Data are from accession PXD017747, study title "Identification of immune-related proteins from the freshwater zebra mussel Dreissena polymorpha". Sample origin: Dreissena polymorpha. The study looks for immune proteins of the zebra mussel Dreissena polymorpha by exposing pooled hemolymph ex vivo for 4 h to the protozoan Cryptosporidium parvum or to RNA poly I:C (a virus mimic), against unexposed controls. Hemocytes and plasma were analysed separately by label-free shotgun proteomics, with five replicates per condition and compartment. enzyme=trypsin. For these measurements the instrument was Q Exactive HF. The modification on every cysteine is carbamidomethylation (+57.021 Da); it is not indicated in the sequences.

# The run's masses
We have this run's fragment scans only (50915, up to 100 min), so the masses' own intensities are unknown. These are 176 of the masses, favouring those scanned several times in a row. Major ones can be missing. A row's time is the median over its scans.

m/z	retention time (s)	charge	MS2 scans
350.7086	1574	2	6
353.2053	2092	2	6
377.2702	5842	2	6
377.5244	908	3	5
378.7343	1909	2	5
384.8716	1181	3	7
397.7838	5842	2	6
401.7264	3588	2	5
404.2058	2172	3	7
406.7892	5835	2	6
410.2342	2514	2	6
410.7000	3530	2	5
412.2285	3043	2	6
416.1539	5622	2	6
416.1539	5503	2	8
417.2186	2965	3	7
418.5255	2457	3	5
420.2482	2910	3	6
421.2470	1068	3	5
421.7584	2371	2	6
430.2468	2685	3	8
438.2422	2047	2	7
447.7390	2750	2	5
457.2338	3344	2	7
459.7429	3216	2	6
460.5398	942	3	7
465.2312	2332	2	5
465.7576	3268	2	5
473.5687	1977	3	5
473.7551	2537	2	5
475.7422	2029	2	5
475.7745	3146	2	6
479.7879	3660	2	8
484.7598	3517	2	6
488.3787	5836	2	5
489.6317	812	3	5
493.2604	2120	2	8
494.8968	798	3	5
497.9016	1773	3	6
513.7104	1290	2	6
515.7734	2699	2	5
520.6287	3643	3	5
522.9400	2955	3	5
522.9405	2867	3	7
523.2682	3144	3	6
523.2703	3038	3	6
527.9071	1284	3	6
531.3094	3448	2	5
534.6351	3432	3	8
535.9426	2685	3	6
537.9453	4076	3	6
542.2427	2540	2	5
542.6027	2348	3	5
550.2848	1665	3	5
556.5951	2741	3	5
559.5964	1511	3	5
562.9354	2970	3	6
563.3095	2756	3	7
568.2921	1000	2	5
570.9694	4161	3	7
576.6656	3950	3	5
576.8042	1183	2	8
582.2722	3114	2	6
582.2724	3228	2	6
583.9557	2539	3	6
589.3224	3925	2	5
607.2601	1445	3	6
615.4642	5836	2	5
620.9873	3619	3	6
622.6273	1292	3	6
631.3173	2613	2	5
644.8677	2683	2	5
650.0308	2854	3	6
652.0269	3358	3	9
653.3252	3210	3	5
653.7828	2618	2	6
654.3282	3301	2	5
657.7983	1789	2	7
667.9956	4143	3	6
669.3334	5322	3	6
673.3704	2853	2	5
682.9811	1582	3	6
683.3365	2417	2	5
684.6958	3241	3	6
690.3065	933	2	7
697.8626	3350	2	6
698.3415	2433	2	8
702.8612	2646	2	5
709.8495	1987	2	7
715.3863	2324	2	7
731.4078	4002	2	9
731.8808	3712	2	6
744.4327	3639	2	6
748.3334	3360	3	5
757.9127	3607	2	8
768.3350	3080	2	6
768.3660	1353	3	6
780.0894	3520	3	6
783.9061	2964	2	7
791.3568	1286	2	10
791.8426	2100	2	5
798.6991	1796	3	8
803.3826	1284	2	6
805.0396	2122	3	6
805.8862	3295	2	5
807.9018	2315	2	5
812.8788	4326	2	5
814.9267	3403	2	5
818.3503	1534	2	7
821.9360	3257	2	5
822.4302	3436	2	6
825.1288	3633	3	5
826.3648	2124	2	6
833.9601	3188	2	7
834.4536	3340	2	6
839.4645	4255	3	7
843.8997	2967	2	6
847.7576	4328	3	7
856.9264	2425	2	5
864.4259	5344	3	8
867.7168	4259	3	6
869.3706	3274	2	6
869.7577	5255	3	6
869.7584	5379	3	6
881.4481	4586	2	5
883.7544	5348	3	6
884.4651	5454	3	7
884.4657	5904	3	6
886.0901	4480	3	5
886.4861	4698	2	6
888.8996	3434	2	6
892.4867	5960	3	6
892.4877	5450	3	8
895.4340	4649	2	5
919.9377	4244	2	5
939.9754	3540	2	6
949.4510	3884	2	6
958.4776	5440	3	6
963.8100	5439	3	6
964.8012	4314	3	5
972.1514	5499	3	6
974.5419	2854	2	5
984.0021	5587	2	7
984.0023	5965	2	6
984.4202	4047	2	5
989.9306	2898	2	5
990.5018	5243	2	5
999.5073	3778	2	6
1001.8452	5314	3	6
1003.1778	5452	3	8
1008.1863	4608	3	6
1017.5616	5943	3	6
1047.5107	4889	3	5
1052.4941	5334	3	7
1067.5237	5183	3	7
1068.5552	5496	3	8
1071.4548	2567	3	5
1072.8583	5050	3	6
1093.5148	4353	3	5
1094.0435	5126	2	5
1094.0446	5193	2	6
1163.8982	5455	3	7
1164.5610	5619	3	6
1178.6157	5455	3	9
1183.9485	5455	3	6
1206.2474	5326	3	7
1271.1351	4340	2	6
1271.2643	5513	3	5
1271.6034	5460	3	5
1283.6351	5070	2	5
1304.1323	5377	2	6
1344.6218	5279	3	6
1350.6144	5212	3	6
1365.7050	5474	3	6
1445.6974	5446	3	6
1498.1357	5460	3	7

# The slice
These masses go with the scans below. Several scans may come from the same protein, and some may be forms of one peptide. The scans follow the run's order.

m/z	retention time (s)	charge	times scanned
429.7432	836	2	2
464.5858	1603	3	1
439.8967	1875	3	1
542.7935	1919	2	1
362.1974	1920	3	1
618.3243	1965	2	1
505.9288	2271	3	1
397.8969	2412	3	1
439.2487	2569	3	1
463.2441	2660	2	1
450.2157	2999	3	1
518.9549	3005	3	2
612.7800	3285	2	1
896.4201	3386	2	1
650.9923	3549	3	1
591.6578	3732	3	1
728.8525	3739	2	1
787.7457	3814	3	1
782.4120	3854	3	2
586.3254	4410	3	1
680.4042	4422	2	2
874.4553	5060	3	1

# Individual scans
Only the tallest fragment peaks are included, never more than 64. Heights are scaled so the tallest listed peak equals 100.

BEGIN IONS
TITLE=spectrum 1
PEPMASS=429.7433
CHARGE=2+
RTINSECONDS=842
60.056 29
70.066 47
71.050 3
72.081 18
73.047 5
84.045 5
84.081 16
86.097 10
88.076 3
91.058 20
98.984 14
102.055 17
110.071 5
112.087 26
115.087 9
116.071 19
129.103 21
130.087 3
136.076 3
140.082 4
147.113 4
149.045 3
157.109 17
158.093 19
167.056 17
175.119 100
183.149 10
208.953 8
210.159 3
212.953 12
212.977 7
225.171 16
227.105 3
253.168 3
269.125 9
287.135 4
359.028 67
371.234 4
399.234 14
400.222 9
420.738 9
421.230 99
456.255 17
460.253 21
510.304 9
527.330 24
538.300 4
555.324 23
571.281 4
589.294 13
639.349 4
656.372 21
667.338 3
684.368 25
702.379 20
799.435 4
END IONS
Sequence: RLEGVER [99%]
Peak identities:
Imm-V: 72.081
Imm-E-H2O: 84.045
Imm-L/I: 86.097
Imm-E: 102.055
Imm-R-NH3: 112.087
y1-H2O: 157.109
y1-NH3: 158.093
y1: 175.119
b2-NH3: 253.168
y2-NH3: 287.135
b3: 399.234
p-H2O++: 420.738
p-NH3++: 421.230
b4: 456.255
y4: 460.253
a5: 527.330
b5-NH3: 538.300
b5: 555.324
y5-H2O: 571.281
y5: 589.294
a6: 656.372
b6-NH3: 667.338
b6: 684.368
y6: 702.379

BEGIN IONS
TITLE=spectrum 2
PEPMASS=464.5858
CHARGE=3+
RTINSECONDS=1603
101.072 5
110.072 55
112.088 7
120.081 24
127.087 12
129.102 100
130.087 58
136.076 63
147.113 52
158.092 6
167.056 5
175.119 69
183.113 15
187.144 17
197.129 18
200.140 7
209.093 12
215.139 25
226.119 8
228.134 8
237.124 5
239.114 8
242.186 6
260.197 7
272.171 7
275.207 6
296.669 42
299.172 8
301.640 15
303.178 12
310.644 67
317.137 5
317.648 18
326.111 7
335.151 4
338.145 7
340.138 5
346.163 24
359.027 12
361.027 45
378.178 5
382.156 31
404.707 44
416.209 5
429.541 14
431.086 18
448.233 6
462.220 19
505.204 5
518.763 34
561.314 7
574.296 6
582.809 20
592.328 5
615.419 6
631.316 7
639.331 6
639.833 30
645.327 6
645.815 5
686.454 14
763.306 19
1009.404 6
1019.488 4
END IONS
Sequence: INKLDTDFNRR [99%]
Peak identities:
Imm-R-NH3: 112.088
Imm-F: 120.081
y1-NH3: 158.092
y1: 175.119
a2: 200.140
b2: 228.134
y4++: 296.669
y6++: 404.707
y7++: 462.220
y8++: 518.763
y9-NH3++: 574.296
y9++: 582.809
y4: 592.328
y10-NH3++: 631.316
y10++: 639.833
y8-NH3: 1019.488

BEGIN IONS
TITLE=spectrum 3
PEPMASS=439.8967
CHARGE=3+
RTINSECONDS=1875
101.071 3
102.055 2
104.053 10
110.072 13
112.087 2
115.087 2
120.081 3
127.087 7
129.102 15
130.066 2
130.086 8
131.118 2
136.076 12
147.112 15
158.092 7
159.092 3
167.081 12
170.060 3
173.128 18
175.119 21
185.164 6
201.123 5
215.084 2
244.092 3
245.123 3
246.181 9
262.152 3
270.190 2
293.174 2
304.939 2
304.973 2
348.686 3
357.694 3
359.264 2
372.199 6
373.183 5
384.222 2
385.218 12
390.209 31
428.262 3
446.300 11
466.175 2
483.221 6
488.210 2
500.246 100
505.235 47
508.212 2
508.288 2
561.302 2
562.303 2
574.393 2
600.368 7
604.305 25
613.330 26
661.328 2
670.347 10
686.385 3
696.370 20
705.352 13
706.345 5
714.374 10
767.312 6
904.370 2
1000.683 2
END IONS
Sequence: RIN[Deamidated]DITVDQSR [90%]
Peak identities:
Imm-Q: 101.071
Imm-R-NH3: 112.087
b2-NH3++: 127.087
y1-NH3: 158.092
internal TV-CO: 173.128
y1: 175.119
internal TV: 201.123
internal DQ: 244.092
y2-NH3: 245.123
y2: 262.152
b2: 270.190
b6-H2O++: 348.686
b6++: 357.694
y3-H2O: 372.199
y3-NH3: 373.183
b3: 385.218
y3: 390.209
b4-NH3: 483.221
y4-NH3: 488.210
b4: 500.246
y4: 505.235
y5: 604.305
b5: 613.330
a6: 686.385
b6-H2O: 696.370
y6: 705.352
b6: 714.374

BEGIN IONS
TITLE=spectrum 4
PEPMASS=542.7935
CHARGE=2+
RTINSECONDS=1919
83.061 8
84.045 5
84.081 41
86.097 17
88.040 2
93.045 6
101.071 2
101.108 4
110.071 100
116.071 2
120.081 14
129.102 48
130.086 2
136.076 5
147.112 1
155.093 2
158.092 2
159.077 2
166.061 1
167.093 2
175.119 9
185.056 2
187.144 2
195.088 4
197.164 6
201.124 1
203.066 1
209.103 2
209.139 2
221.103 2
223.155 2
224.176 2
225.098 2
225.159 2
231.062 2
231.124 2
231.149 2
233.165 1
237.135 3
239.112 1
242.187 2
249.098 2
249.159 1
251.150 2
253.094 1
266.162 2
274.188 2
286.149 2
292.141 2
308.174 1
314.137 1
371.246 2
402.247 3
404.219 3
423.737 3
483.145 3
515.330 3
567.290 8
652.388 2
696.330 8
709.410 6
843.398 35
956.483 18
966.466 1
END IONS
Sequence: KLFEYTQR [99%]
Peak identities:
Imm-E-H2O: 84.045
Imm-K-NH3: 84.081
Imm-L/I: 86.097
Imm-Q: 101.071
a1: 101.108
Imm-F: 120.081
Imm-Y: 136.076
y1-NH3: 158.092
y1: 175.119
b2-H2O: 224.176
b2-NH3: 225.159
b2: 242.187
y2-NH3: 286.149
b3-H2O: 371.246
y3: 404.219
y4: 567.290
y5: 696.330
y6: 843.398
y7: 956.483

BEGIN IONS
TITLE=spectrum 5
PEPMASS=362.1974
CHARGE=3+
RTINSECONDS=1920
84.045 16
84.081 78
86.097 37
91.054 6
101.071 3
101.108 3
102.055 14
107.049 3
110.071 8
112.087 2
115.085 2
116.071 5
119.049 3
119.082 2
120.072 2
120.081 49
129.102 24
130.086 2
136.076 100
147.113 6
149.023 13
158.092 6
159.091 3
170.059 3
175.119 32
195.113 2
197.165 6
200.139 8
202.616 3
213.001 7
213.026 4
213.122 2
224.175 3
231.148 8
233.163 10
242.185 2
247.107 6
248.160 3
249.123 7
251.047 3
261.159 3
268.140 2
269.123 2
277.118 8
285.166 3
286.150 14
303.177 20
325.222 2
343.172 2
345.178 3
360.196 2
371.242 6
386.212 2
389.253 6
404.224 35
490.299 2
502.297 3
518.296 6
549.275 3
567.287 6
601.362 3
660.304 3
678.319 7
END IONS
Same neutral mass as scan 4, in a different charge state and at about the same time. The peaks in common include that scan's b2, y1, y3 and y4.
Sequence: KLFEYTQR [99%]
Peak identities:
Imm-E-H2O: 84.045
Imm-K-NH3: 84.081
Imm-L/I: 86.097
Imm-Q: 101.071
a1: 101.108
Imm-E: 102.055
Imm-R-NH3: 112.087
Imm-F: 120.081
Imm-Y: 136.076
y1-NH3: 158.092
y1: 175.119
y3++: 202.616
b2-H2O: 224.175
internal LF-CO: 233.163
b2: 242.185
internal FE-CO: 249.123
internal LF: 261.159
internal FE: 277.118
y2-H2O: 285.166
y2-NH3: 286.150
y2: 303.177
b3-H2O: 371.242
y3-H2O: 386.212
b3: 389.253
y3: 404.224
a4: 490.299
b4: 518.296
y4-H2O: 549.275
y4: 567.287
y5-H2O: 678.319

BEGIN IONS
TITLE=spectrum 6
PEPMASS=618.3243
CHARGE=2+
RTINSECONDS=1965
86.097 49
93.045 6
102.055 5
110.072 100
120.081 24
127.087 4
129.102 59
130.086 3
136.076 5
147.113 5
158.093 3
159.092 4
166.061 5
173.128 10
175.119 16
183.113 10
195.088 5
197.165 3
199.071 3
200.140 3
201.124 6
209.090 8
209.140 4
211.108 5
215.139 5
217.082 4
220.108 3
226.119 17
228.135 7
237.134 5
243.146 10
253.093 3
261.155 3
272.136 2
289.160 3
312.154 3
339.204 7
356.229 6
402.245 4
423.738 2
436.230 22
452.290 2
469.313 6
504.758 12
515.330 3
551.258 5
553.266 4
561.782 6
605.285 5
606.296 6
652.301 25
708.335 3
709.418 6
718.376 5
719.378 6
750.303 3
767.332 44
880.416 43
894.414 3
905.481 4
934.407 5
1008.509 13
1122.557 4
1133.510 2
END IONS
Relative to scan 2, the neutral mass is about 156.10 Da lighter. Recurring here: scan 2's b2 and y1. Shifted by that mass, divided by the ion's charge: that scan's y4 to 436.230 (y3 here), y9++ to 504.758 (y8++ here), y10++ to 561.782 (y9++ here).
Sequence: INKLDTDFNR [99%]
Peak identities:
Imm-L/I: 86.097
Imm-F: 120.081
y1-NH3: 158.093
y1: 175.119
internal DT-H2O: 199.071
a2: 200.140
b2-NH3: 211.108
internal DT: 217.082
b2: 228.135
internal NK: 243.146
y2-NH3: 272.136
y2: 289.160
b3-NH3: 339.204
b3: 356.229
y3: 436.230
b4-NH3: 452.290
b4: 469.313
y8++: 504.758
y4: 551.258
y9-NH3++: 553.266
y9++: 561.782
y5: 652.301
y6-NH3: 750.303
y6: 767.332
y7: 880.416
y8: 1008.509
y9: 1122.557

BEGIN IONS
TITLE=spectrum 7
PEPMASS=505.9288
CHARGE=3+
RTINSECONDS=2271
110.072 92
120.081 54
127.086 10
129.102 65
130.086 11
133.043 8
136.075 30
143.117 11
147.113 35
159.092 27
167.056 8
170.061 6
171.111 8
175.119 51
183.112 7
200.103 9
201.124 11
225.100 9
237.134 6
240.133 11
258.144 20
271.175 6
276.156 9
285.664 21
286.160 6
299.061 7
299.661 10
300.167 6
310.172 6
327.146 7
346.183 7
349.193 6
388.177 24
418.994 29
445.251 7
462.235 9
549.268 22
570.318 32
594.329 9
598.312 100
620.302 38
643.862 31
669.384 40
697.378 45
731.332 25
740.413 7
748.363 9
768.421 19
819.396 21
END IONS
Sequence: CARPLVAQASWEK [99%]
Peak identities:
y1-H2O: 129.102
y1-NH3: 130.086
a1: 133.043
internal VA-CO: 143.117
y1: 147.113
Imm-W: 159.092
internal VA: 171.111
internal AQ: 200.103
y2-H2O: 258.144
y2: 276.156
b5++: 299.661
b6++: 349.193
b3: 388.177
y3: 462.235
y4: 549.268
a5: 570.318
b5: 598.312
y5: 620.302
a6: 669.384
b6: 697.378
y6-NH3: 731.332
y6: 748.363
b7: 768.421
y7: 819.396

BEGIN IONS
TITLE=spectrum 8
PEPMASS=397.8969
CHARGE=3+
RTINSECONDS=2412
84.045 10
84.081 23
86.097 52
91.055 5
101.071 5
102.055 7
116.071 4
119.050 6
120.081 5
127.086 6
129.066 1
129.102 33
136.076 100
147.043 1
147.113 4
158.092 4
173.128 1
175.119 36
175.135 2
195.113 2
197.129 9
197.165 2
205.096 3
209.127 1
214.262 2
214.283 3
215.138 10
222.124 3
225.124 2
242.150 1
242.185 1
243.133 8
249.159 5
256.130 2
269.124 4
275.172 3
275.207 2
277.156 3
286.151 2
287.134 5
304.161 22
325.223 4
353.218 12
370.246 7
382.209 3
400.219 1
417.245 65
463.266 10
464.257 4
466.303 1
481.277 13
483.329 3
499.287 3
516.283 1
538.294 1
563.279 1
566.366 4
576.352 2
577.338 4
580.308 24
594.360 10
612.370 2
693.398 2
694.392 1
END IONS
Sequence: ELKQLYLER [99%]
Peak identities:
Imm-E-H2O: 84.045
Imm-K-NH3: 84.081
Imm-L/I: 86.097
Imm-Q: 101.071
a1: 102.055
Imm-Y: 136.076
y1-NH3: 158.092
y1: 175.119
y3++: 209.127
a2: 215.138
b2-H2O: 225.124
internal QL: 242.150
internal LK: 242.185
b2: 243.133
internal LY-CO: 249.159
internal LY: 277.156
y2-H2O: 286.151
y2-NH3: 287.134
y2: 304.161
b3-H2O: 353.218
internal LKQ: 370.246
y3-NH3: 400.219
y3: 417.245
b4-H2O: 481.277
internal LKQL: 483.329
b4: 499.287
y4-NH3: 563.279
y4: 580.308
b5-H2O: 594.360
b5: 612.370
y5: 693.398

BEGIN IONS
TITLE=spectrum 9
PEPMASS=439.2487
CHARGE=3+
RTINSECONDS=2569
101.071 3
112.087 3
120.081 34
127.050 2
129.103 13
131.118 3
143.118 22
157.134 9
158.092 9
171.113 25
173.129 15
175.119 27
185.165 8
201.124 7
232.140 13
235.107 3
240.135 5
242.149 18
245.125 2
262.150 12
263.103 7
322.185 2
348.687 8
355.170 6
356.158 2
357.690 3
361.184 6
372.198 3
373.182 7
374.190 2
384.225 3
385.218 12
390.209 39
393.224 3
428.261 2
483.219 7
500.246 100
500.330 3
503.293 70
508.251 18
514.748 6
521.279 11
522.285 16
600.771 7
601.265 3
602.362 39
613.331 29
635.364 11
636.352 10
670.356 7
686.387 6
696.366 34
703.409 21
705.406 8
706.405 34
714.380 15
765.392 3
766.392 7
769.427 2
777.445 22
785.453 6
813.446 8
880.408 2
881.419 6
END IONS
Sequence: RIDDITVIQSR [99%]
Peak identities:
Imm-Q: 101.071
Imm-R-NH3: 112.087
y1-NH3: 158.092
internal TV-CO: 173.129
y1: 175.119
internal TV: 201.124
internal IQ: 242.149
y2-NH3: 245.125
y2: 262.150
b6-H2O++: 348.687
b6++: 357.690
y3-H2O: 372.198
y3-NH3: 373.182
b3: 385.218
y3: 390.209
b4-NH3: 483.219
b4: 500.246
y4: 503.293
y5: 602.362
b5: 613.331
y6-NH3: 686.387
b6-H2O: 696.366
y6: 703.409
b6: 714.380
a7: 785.453
b7: 813.446

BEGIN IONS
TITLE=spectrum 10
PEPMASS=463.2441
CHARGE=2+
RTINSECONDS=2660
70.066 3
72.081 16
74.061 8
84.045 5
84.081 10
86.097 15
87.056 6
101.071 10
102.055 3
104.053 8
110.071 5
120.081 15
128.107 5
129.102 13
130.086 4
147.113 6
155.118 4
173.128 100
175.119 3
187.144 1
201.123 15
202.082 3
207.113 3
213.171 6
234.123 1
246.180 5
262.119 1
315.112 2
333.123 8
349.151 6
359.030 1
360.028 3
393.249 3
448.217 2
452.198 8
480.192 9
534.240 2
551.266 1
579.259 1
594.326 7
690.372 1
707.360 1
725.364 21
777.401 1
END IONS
Sequence: TVMSNFVK [99%]
Peak identities:
Imm-V: 72.081
a1: 74.061
Imm-K-NH3: 84.081
Imm-N: 87.056
Imm-M: 104.053
Imm-F: 120.081
y1-H2O: 129.102
y1-NH3: 130.086
y1: 147.113
a2: 173.128
b2: 201.123
internal SN: 202.082
internal NF-CO: 234.123
y2: 246.180
internal NF: 262.119
internal MSN-H2O: 315.112
internal MSN: 333.123
internal SNF: 349.151
y3: 393.249
internal SNFV: 448.217
internal MSNF: 480.192
y5: 594.326
y6-H2O: 707.360
y6: 725.364

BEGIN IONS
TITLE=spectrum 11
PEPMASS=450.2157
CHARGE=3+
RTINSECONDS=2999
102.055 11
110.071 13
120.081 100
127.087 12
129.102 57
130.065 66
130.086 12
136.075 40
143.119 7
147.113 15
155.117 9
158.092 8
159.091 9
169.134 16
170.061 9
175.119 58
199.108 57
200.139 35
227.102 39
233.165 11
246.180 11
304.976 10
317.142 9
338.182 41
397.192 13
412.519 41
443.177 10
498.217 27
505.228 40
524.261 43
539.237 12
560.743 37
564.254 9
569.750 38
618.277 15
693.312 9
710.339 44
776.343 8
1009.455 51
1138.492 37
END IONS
Sequence: no peptide assigned

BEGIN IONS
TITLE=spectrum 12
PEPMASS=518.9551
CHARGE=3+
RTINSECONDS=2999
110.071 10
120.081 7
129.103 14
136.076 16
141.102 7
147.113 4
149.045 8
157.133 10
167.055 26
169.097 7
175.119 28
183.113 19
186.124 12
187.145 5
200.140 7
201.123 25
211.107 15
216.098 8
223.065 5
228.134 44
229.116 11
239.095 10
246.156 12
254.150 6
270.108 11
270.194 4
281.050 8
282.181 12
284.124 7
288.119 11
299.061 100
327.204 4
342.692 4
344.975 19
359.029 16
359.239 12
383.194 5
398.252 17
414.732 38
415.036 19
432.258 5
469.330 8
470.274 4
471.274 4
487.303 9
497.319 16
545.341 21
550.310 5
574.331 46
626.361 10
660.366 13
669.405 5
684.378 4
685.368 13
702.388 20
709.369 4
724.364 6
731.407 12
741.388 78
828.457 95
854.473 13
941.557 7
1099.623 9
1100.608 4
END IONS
Sequence: LNVEGTLPADLKER [99%]
Peak identities:
y1: 175.119
a2: 200.140
b2-NH3: 211.107
b2: 228.134
internal EGT-H2O: 270.108
internal LPA: 282.181
internal PAD: 284.124
internal EGT: 288.119
b3: 327.204
y7++: 414.732
y3: 432.258
y8++: 471.274
y4: 545.341
y10++: 550.310
y5: 660.366
y6: 731.407
y7: 828.457
y10: 1099.623

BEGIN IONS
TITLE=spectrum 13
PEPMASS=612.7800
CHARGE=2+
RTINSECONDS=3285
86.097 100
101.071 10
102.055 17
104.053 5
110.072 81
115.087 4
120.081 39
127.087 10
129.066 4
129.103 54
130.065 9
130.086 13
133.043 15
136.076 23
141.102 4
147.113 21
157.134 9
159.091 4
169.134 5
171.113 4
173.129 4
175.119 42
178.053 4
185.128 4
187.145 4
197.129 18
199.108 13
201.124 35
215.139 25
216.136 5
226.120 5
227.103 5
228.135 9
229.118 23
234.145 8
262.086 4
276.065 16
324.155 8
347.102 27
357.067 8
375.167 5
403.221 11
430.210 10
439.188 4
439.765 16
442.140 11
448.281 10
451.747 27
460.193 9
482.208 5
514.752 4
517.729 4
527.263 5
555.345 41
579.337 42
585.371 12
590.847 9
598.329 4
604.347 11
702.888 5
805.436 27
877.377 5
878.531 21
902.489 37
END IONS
Sequence: unidentified

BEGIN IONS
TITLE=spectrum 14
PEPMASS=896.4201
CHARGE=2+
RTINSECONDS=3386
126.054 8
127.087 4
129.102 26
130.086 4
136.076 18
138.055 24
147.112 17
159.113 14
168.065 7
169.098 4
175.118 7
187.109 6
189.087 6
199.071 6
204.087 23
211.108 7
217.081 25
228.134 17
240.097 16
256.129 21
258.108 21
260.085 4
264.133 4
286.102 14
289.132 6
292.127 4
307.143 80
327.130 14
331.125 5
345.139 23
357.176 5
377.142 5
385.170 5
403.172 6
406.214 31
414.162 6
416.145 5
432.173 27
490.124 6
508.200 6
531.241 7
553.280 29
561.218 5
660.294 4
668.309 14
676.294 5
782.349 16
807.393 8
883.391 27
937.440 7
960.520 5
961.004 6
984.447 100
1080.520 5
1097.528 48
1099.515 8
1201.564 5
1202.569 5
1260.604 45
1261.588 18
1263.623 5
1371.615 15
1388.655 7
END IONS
Sequence: no reliable match

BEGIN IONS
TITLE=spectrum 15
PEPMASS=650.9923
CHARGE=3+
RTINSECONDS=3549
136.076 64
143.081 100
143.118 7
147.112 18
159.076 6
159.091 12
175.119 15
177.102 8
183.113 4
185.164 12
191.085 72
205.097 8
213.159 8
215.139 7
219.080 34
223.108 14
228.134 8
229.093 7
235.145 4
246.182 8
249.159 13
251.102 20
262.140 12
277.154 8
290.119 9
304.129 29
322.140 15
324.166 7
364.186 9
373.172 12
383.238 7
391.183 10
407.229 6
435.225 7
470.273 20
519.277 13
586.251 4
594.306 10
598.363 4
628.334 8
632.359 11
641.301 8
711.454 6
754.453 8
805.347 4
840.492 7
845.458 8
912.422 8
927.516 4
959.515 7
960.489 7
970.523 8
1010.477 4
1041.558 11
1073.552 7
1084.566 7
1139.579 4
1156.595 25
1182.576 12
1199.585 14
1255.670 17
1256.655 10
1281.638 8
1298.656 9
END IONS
Sequence: no peptide assigned

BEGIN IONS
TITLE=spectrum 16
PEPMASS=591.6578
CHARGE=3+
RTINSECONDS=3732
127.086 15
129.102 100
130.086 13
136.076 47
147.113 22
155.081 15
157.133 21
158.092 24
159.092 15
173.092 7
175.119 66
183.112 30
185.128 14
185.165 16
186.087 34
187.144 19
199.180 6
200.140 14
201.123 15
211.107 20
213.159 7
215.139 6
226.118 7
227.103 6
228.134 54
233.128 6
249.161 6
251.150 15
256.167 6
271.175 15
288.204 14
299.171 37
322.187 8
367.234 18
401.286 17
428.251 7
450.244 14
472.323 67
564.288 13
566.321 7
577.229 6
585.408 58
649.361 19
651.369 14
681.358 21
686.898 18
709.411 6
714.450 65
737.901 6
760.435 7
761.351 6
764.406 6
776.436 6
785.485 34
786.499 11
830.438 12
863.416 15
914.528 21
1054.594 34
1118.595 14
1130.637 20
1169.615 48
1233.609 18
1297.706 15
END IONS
Sequence: INAIKDGM[Oxidation]EAEIALLR [99%]
Peak identities:
internal AI-CO: 157.133
y1-NH3: 158.092
y1: 175.119
internal AI: 185.128
internal NA: 186.087
a2: 200.140
b2-NH3: 211.107
b2: 228.134
a3: 271.175
y2: 288.204
b3: 299.171
y3: 401.286
internal AIKD: 428.251
y4: 472.323
y5: 585.408
y12-CH4SO++: 649.361
y12++: 681.358
y6: 714.450
y13++: 737.901
y14-H2O++: 764.406
y7: 785.485
y15++: 830.438
y8: 914.528
y10-CH4SO: 1054.594
y10: 1118.595
y11-CH4SO: 1169.615
y11: 1233.609
y12-CH4SO: 1297.706

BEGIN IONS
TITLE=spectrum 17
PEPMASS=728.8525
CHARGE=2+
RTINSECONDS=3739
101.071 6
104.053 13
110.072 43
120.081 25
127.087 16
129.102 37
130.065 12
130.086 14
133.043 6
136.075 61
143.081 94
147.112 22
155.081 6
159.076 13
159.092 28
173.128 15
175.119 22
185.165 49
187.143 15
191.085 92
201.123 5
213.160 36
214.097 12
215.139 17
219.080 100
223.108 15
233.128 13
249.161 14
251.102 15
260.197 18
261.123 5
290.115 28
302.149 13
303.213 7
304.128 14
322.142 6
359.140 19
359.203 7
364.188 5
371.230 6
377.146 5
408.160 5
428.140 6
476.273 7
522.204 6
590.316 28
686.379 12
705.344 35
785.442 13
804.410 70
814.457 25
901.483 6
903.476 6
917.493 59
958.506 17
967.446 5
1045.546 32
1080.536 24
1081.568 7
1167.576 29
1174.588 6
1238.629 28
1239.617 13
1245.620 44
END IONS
Sequence: SMASYIVDNSELK [99%]
Peak identities:
Imm-M: 104.053
y1-H2O: 129.102
y1-NH3: 130.086
Imm-Y: 136.075
y1: 147.112
internal AS: 159.076
internal IV-CO: 185.165
a2: 191.085
internal IV: 213.160
b2: 219.080
internal SY-CO: 223.108
internal SY: 251.102
y2: 260.197
b3: 290.115
internal ASY-H2O: 304.128
internal ASY: 322.142
b4-H2O: 359.140
internal SYI: 364.188
y3-H2O: 371.230
b4: 377.146
y4: 476.273
b5-H2O: 522.204
y5: 590.316
y6: 705.344
y7: 804.410
y8: 917.493
y9: 1080.536
y10: 1167.576
y11: 1238.629

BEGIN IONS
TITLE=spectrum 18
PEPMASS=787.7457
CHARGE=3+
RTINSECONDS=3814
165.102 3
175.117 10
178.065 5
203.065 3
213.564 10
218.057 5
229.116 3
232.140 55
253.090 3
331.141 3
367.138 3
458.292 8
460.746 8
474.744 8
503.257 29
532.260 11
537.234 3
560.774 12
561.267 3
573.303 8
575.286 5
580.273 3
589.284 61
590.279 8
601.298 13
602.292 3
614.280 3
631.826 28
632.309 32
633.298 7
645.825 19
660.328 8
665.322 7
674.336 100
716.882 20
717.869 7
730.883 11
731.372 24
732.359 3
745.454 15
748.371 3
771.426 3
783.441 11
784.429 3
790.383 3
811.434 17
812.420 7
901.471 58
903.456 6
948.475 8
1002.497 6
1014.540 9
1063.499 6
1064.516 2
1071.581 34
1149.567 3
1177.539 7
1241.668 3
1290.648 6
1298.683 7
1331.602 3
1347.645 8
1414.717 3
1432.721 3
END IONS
Sequence: unidentified

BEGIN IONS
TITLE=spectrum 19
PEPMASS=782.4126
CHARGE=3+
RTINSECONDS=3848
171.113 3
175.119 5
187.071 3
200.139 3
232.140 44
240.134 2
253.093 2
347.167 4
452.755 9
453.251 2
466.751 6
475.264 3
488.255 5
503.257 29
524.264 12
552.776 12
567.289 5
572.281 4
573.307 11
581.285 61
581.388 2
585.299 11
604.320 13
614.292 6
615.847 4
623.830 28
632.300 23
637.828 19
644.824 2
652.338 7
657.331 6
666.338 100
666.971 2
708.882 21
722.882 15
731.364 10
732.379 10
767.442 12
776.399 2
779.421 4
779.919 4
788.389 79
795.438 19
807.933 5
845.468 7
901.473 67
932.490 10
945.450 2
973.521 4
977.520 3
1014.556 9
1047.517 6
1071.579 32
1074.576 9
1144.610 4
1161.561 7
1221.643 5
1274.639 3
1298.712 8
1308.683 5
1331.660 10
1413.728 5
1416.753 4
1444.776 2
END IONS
Sequence: ADLERPIHDGGLGILGVEGVDGR [99%]
Peak identities:
internal GL: 171.113
y1: 175.119
b2: 187.071
y2: 232.140
internal HD: 253.093
y3: 347.167
b8++: 466.751
y5: 503.257
b9++: 524.264
b10++: 552.776
b5-H2O: 567.289
b11-H2O++: 572.281
b11++: 581.285
b5: 585.299
y6-H2O: 614.292
y6: 632.300
b12++: 637.828
b13-H2O++: 657.331
b13++: 666.338
b14++: 722.882
y7: 731.364
a7: 767.442
b15++: 779.421
b15++ isotope: 779.919
y8: 788.389
b7: 795.438
b16++: 807.933
y9: 901.473
b8: 932.490
y10: 1014.556
b9: 1047.517
y11: 1071.579
b11: 1161.561
b12: 1274.639
y14: 1298.712
b13: 1331.660
y15: 1413.728

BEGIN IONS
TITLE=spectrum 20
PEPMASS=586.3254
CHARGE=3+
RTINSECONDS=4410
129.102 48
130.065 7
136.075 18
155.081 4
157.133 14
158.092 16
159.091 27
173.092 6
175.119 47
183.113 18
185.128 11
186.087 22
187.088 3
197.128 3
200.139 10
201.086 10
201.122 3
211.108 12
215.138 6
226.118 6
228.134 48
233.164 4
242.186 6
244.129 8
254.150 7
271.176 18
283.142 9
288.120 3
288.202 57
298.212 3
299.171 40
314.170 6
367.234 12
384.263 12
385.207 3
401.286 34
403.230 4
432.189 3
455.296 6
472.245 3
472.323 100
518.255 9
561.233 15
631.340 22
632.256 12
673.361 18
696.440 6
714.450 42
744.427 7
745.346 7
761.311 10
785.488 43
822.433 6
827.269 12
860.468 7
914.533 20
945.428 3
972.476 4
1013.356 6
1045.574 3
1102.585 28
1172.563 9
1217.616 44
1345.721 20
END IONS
Relative to scan 16, this peptide measures about 16.00 Da lighter. The peaks in common include that scan's b3, y1, y2, y3, y4, y6, y7 and y8. Moved by the same mass, divided by the ion's charge: scan 16's y10 to 1102.585, y11 to 1217.616, y12++ to 673.361, y15++ to 822.433.
Sequence: INAIKDGMEAEIALLR [99%]
Peak identities:
internal AI-CO: 157.133
y1-NH3: 158.092
internal EA-CO: 173.092
y1: 175.119
internal AI: 185.128
internal NA: 186.087
a2: 200.139
internal EA: 201.086
b2-NH3: 211.108
b2: 228.134
internal IK: 242.186
internal KD: 244.129
a3: 271.176
y2: 288.202
internal IAL: 298.212
b3: 299.171
internal AEI: 314.170
y3-NH3: 384.263
internal AEIA: 385.207
y3: 401.286
internal KDGM: 432.189
y4-NH3: 455.296
y4: 472.323
y12++: 673.361
y6-H2O: 696.440
y6: 714.450
y7: 785.488
y15++: 822.433
y8: 914.533
b9: 972.476
y9: 1045.574
y10: 1102.585
b11: 1172.563
y11: 1217.616
y12: 1345.721

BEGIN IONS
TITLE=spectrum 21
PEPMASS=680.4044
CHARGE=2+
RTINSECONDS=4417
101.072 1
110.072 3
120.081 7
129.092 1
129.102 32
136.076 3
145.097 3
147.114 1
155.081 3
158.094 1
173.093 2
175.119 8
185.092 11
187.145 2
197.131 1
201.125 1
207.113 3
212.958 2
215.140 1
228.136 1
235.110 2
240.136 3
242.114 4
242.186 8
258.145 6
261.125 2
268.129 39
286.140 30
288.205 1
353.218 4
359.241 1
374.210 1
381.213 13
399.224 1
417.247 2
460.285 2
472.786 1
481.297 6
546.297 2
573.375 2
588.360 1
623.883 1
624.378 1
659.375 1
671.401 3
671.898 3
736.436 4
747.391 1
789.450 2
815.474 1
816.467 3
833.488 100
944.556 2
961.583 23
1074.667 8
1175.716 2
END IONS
Sequence: [Acetyl]-AATLKPYLTAIR [99%]
Peak identities:
Imm-Y: 136.076
internal AT-CO: 145.097
internal AT-H2O: 155.081
y1-NH3: 158.094
internal AT: 173.093
y1: 175.119
b2: 185.092
internal TL-CO: 187.145
internal TL-H2O: 197.131
internal TL: 215.140
internal LK: 242.186
a3: 258.145
internal PY: 261.125
b3-H2O: 268.129
b3: 286.140
y2: 288.205
y3: 359.241
internal PYL: 374.210
b4-H2O: 381.213
b4: 399.224
y7++: 417.247
y4: 460.285
y8-NH3++: 472.786
y8++: 481.297
internal PYLTA: 546.297
y5: 573.375
y10++: 588.360
y11++: 623.883
b6: 624.378
internal PYLTAI: 659.375
p-H2O++: 671.401
p-NH3++: 671.898
y6: 736.436
y7-H2O: 815.474
y7-NH3: 816.467
y7: 833.488
y8-NH3: 944.556
y8: 961.583
y9: 1074.667
y10: 1175.716

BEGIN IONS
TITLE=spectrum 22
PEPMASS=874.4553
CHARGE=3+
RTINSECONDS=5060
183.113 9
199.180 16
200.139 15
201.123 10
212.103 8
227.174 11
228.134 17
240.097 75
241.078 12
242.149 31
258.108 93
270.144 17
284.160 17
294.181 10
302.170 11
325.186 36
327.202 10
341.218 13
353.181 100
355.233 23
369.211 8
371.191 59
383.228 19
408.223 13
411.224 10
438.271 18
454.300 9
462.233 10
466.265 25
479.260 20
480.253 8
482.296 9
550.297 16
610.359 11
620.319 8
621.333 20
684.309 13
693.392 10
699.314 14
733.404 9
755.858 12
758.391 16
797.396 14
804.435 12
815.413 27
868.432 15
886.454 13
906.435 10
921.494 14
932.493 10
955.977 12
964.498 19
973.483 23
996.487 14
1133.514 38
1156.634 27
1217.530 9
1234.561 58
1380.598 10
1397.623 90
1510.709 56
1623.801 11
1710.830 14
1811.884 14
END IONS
Sequence: EQLIQVVTSIIYTCSAGHAAANFK [99%]
Peak identities:
internal VT-H2O: 183.113
internal LI-CO: 199.180
internal QV-CO: 200.139
internal VT: 201.123
internal LI: 227.174
internal QV: 228.134
b2-H2O: 240.097
b2-NH3: 241.078
internal QL: 242.149
b2: 258.108
internal TSI-H2O: 284.160
y2: 294.181
internal TSI: 302.170
internal QVV: 327.202
internal IQV: 341.218
b3-H2O: 353.181
internal QLI: 355.233
b3: 371.191
y3: 408.223
internal LIQV: 454.300
y4-NH3: 462.233
b4-H2O: 466.265
y4: 479.260
y5: 550.297
y6: 621.333
b6-H2O: 693.392
y13++: 699.314
y14++: 755.858
y7: 758.391
y8: 815.413
y9: 886.454
y17++: 906.435
y18++: 955.977
y10: 973.483
y11: 1133.514
y12-NH3: 1217.530
y12: 1234.561
y13-NH3: 1380.598
y13: 1397.623
y14: 1510.709
y15: 1623.801
y16: 1710.830
y17: 1811.884
Probably mixed in: NSYGGFSSTQDTVVALQALSM[Oxidation]FGAR (3+, m/z 875.09): y6 684.309, y7 797.396, y8 868.432, y9 996.487

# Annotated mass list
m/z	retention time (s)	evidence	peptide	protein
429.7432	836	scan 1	RLEGVER	C-type lectin domain-containing protein (A0A9D4R7X0)
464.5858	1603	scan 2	INKLDTDFNRR	C-type lectin domain-containing protein (A0A9D4R7X0)
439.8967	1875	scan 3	RIN[Deamidated]DITVDQSR	C-type lectin domain-containing protein (A0A9D4R7X0)
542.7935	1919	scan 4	KLFEYTQR	Lipoxygenase domain-containing protein (A0A9D4S276)
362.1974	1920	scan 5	KLFEYTQR	Lipoxygenase domain-containing protein (A0A9D4S276)
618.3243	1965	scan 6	INKLDTDFNR	C-type lectin domain-containing protein (A0A9D4R7X0)
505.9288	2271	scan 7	CARPLVAQASWEK	Uncharacterized protein (A0A9D4IU72)
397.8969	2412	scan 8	ELKQLYLER	Actin-related protein 2 (A0A9D3Z2V3)
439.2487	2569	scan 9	RIDDITVIQSR	C-type lectin domain-containing protein (A0A9D4R7X0)
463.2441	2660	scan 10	TVMSNFVK	Uncharacterized protein (A0A9D4DQT3)
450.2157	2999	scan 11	not assigned	-
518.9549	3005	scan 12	LNVEGTLPADLKER	Lipoxygenase domain-containing protein (A0A9D4S276)
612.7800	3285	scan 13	not assigned	-
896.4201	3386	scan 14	not assigned	-
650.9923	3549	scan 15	not assigned	-
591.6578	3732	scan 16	INAIKDGM[Oxidation]EAEIALLR	C-type lectin domain-containing protein (A0A9D4R7X0)
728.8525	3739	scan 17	SMASYIVDNSELK	C-type lectin domain-containing protein (A0A9D4R7X0)
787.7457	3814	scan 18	not assigned	-
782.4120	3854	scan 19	ADLERPIHDGGLGILGVEGVDGR	a variant or close relative of Lipoxygenase domain-containing protein (A0A9D4S276)
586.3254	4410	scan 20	INAIKDGMEAEIALLR	C-type lectin domain-containing protein (A0A9D4R7X0)
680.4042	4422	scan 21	[Acetyl]-AATLKPYLTAIR	Actin-related protein 2/3 complex subunit 4 (A0A9D4GJS2)
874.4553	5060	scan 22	EQLIQVVTSIIYTCSAGHAAANFK	Lipoxygenase domain-containing protein (A0A9D4S276)

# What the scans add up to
- Scans 1, 2, 3, 6, 9, 16, 17 and 20: 7 peptides of C-type lectin domain-containing protein (DPMN_100969, A0A9D4R7X0). These scans cover residues 30-45, 147-157, 265-277, 282-292, 318-324 and 336-346 of its 525 residues.
- Scans 4, 5, 12, 19 and 22: 4 peptides of Lipoxygenase domain-containing protein (DPMN_013206, A0A9D4S276) or of its close relatives.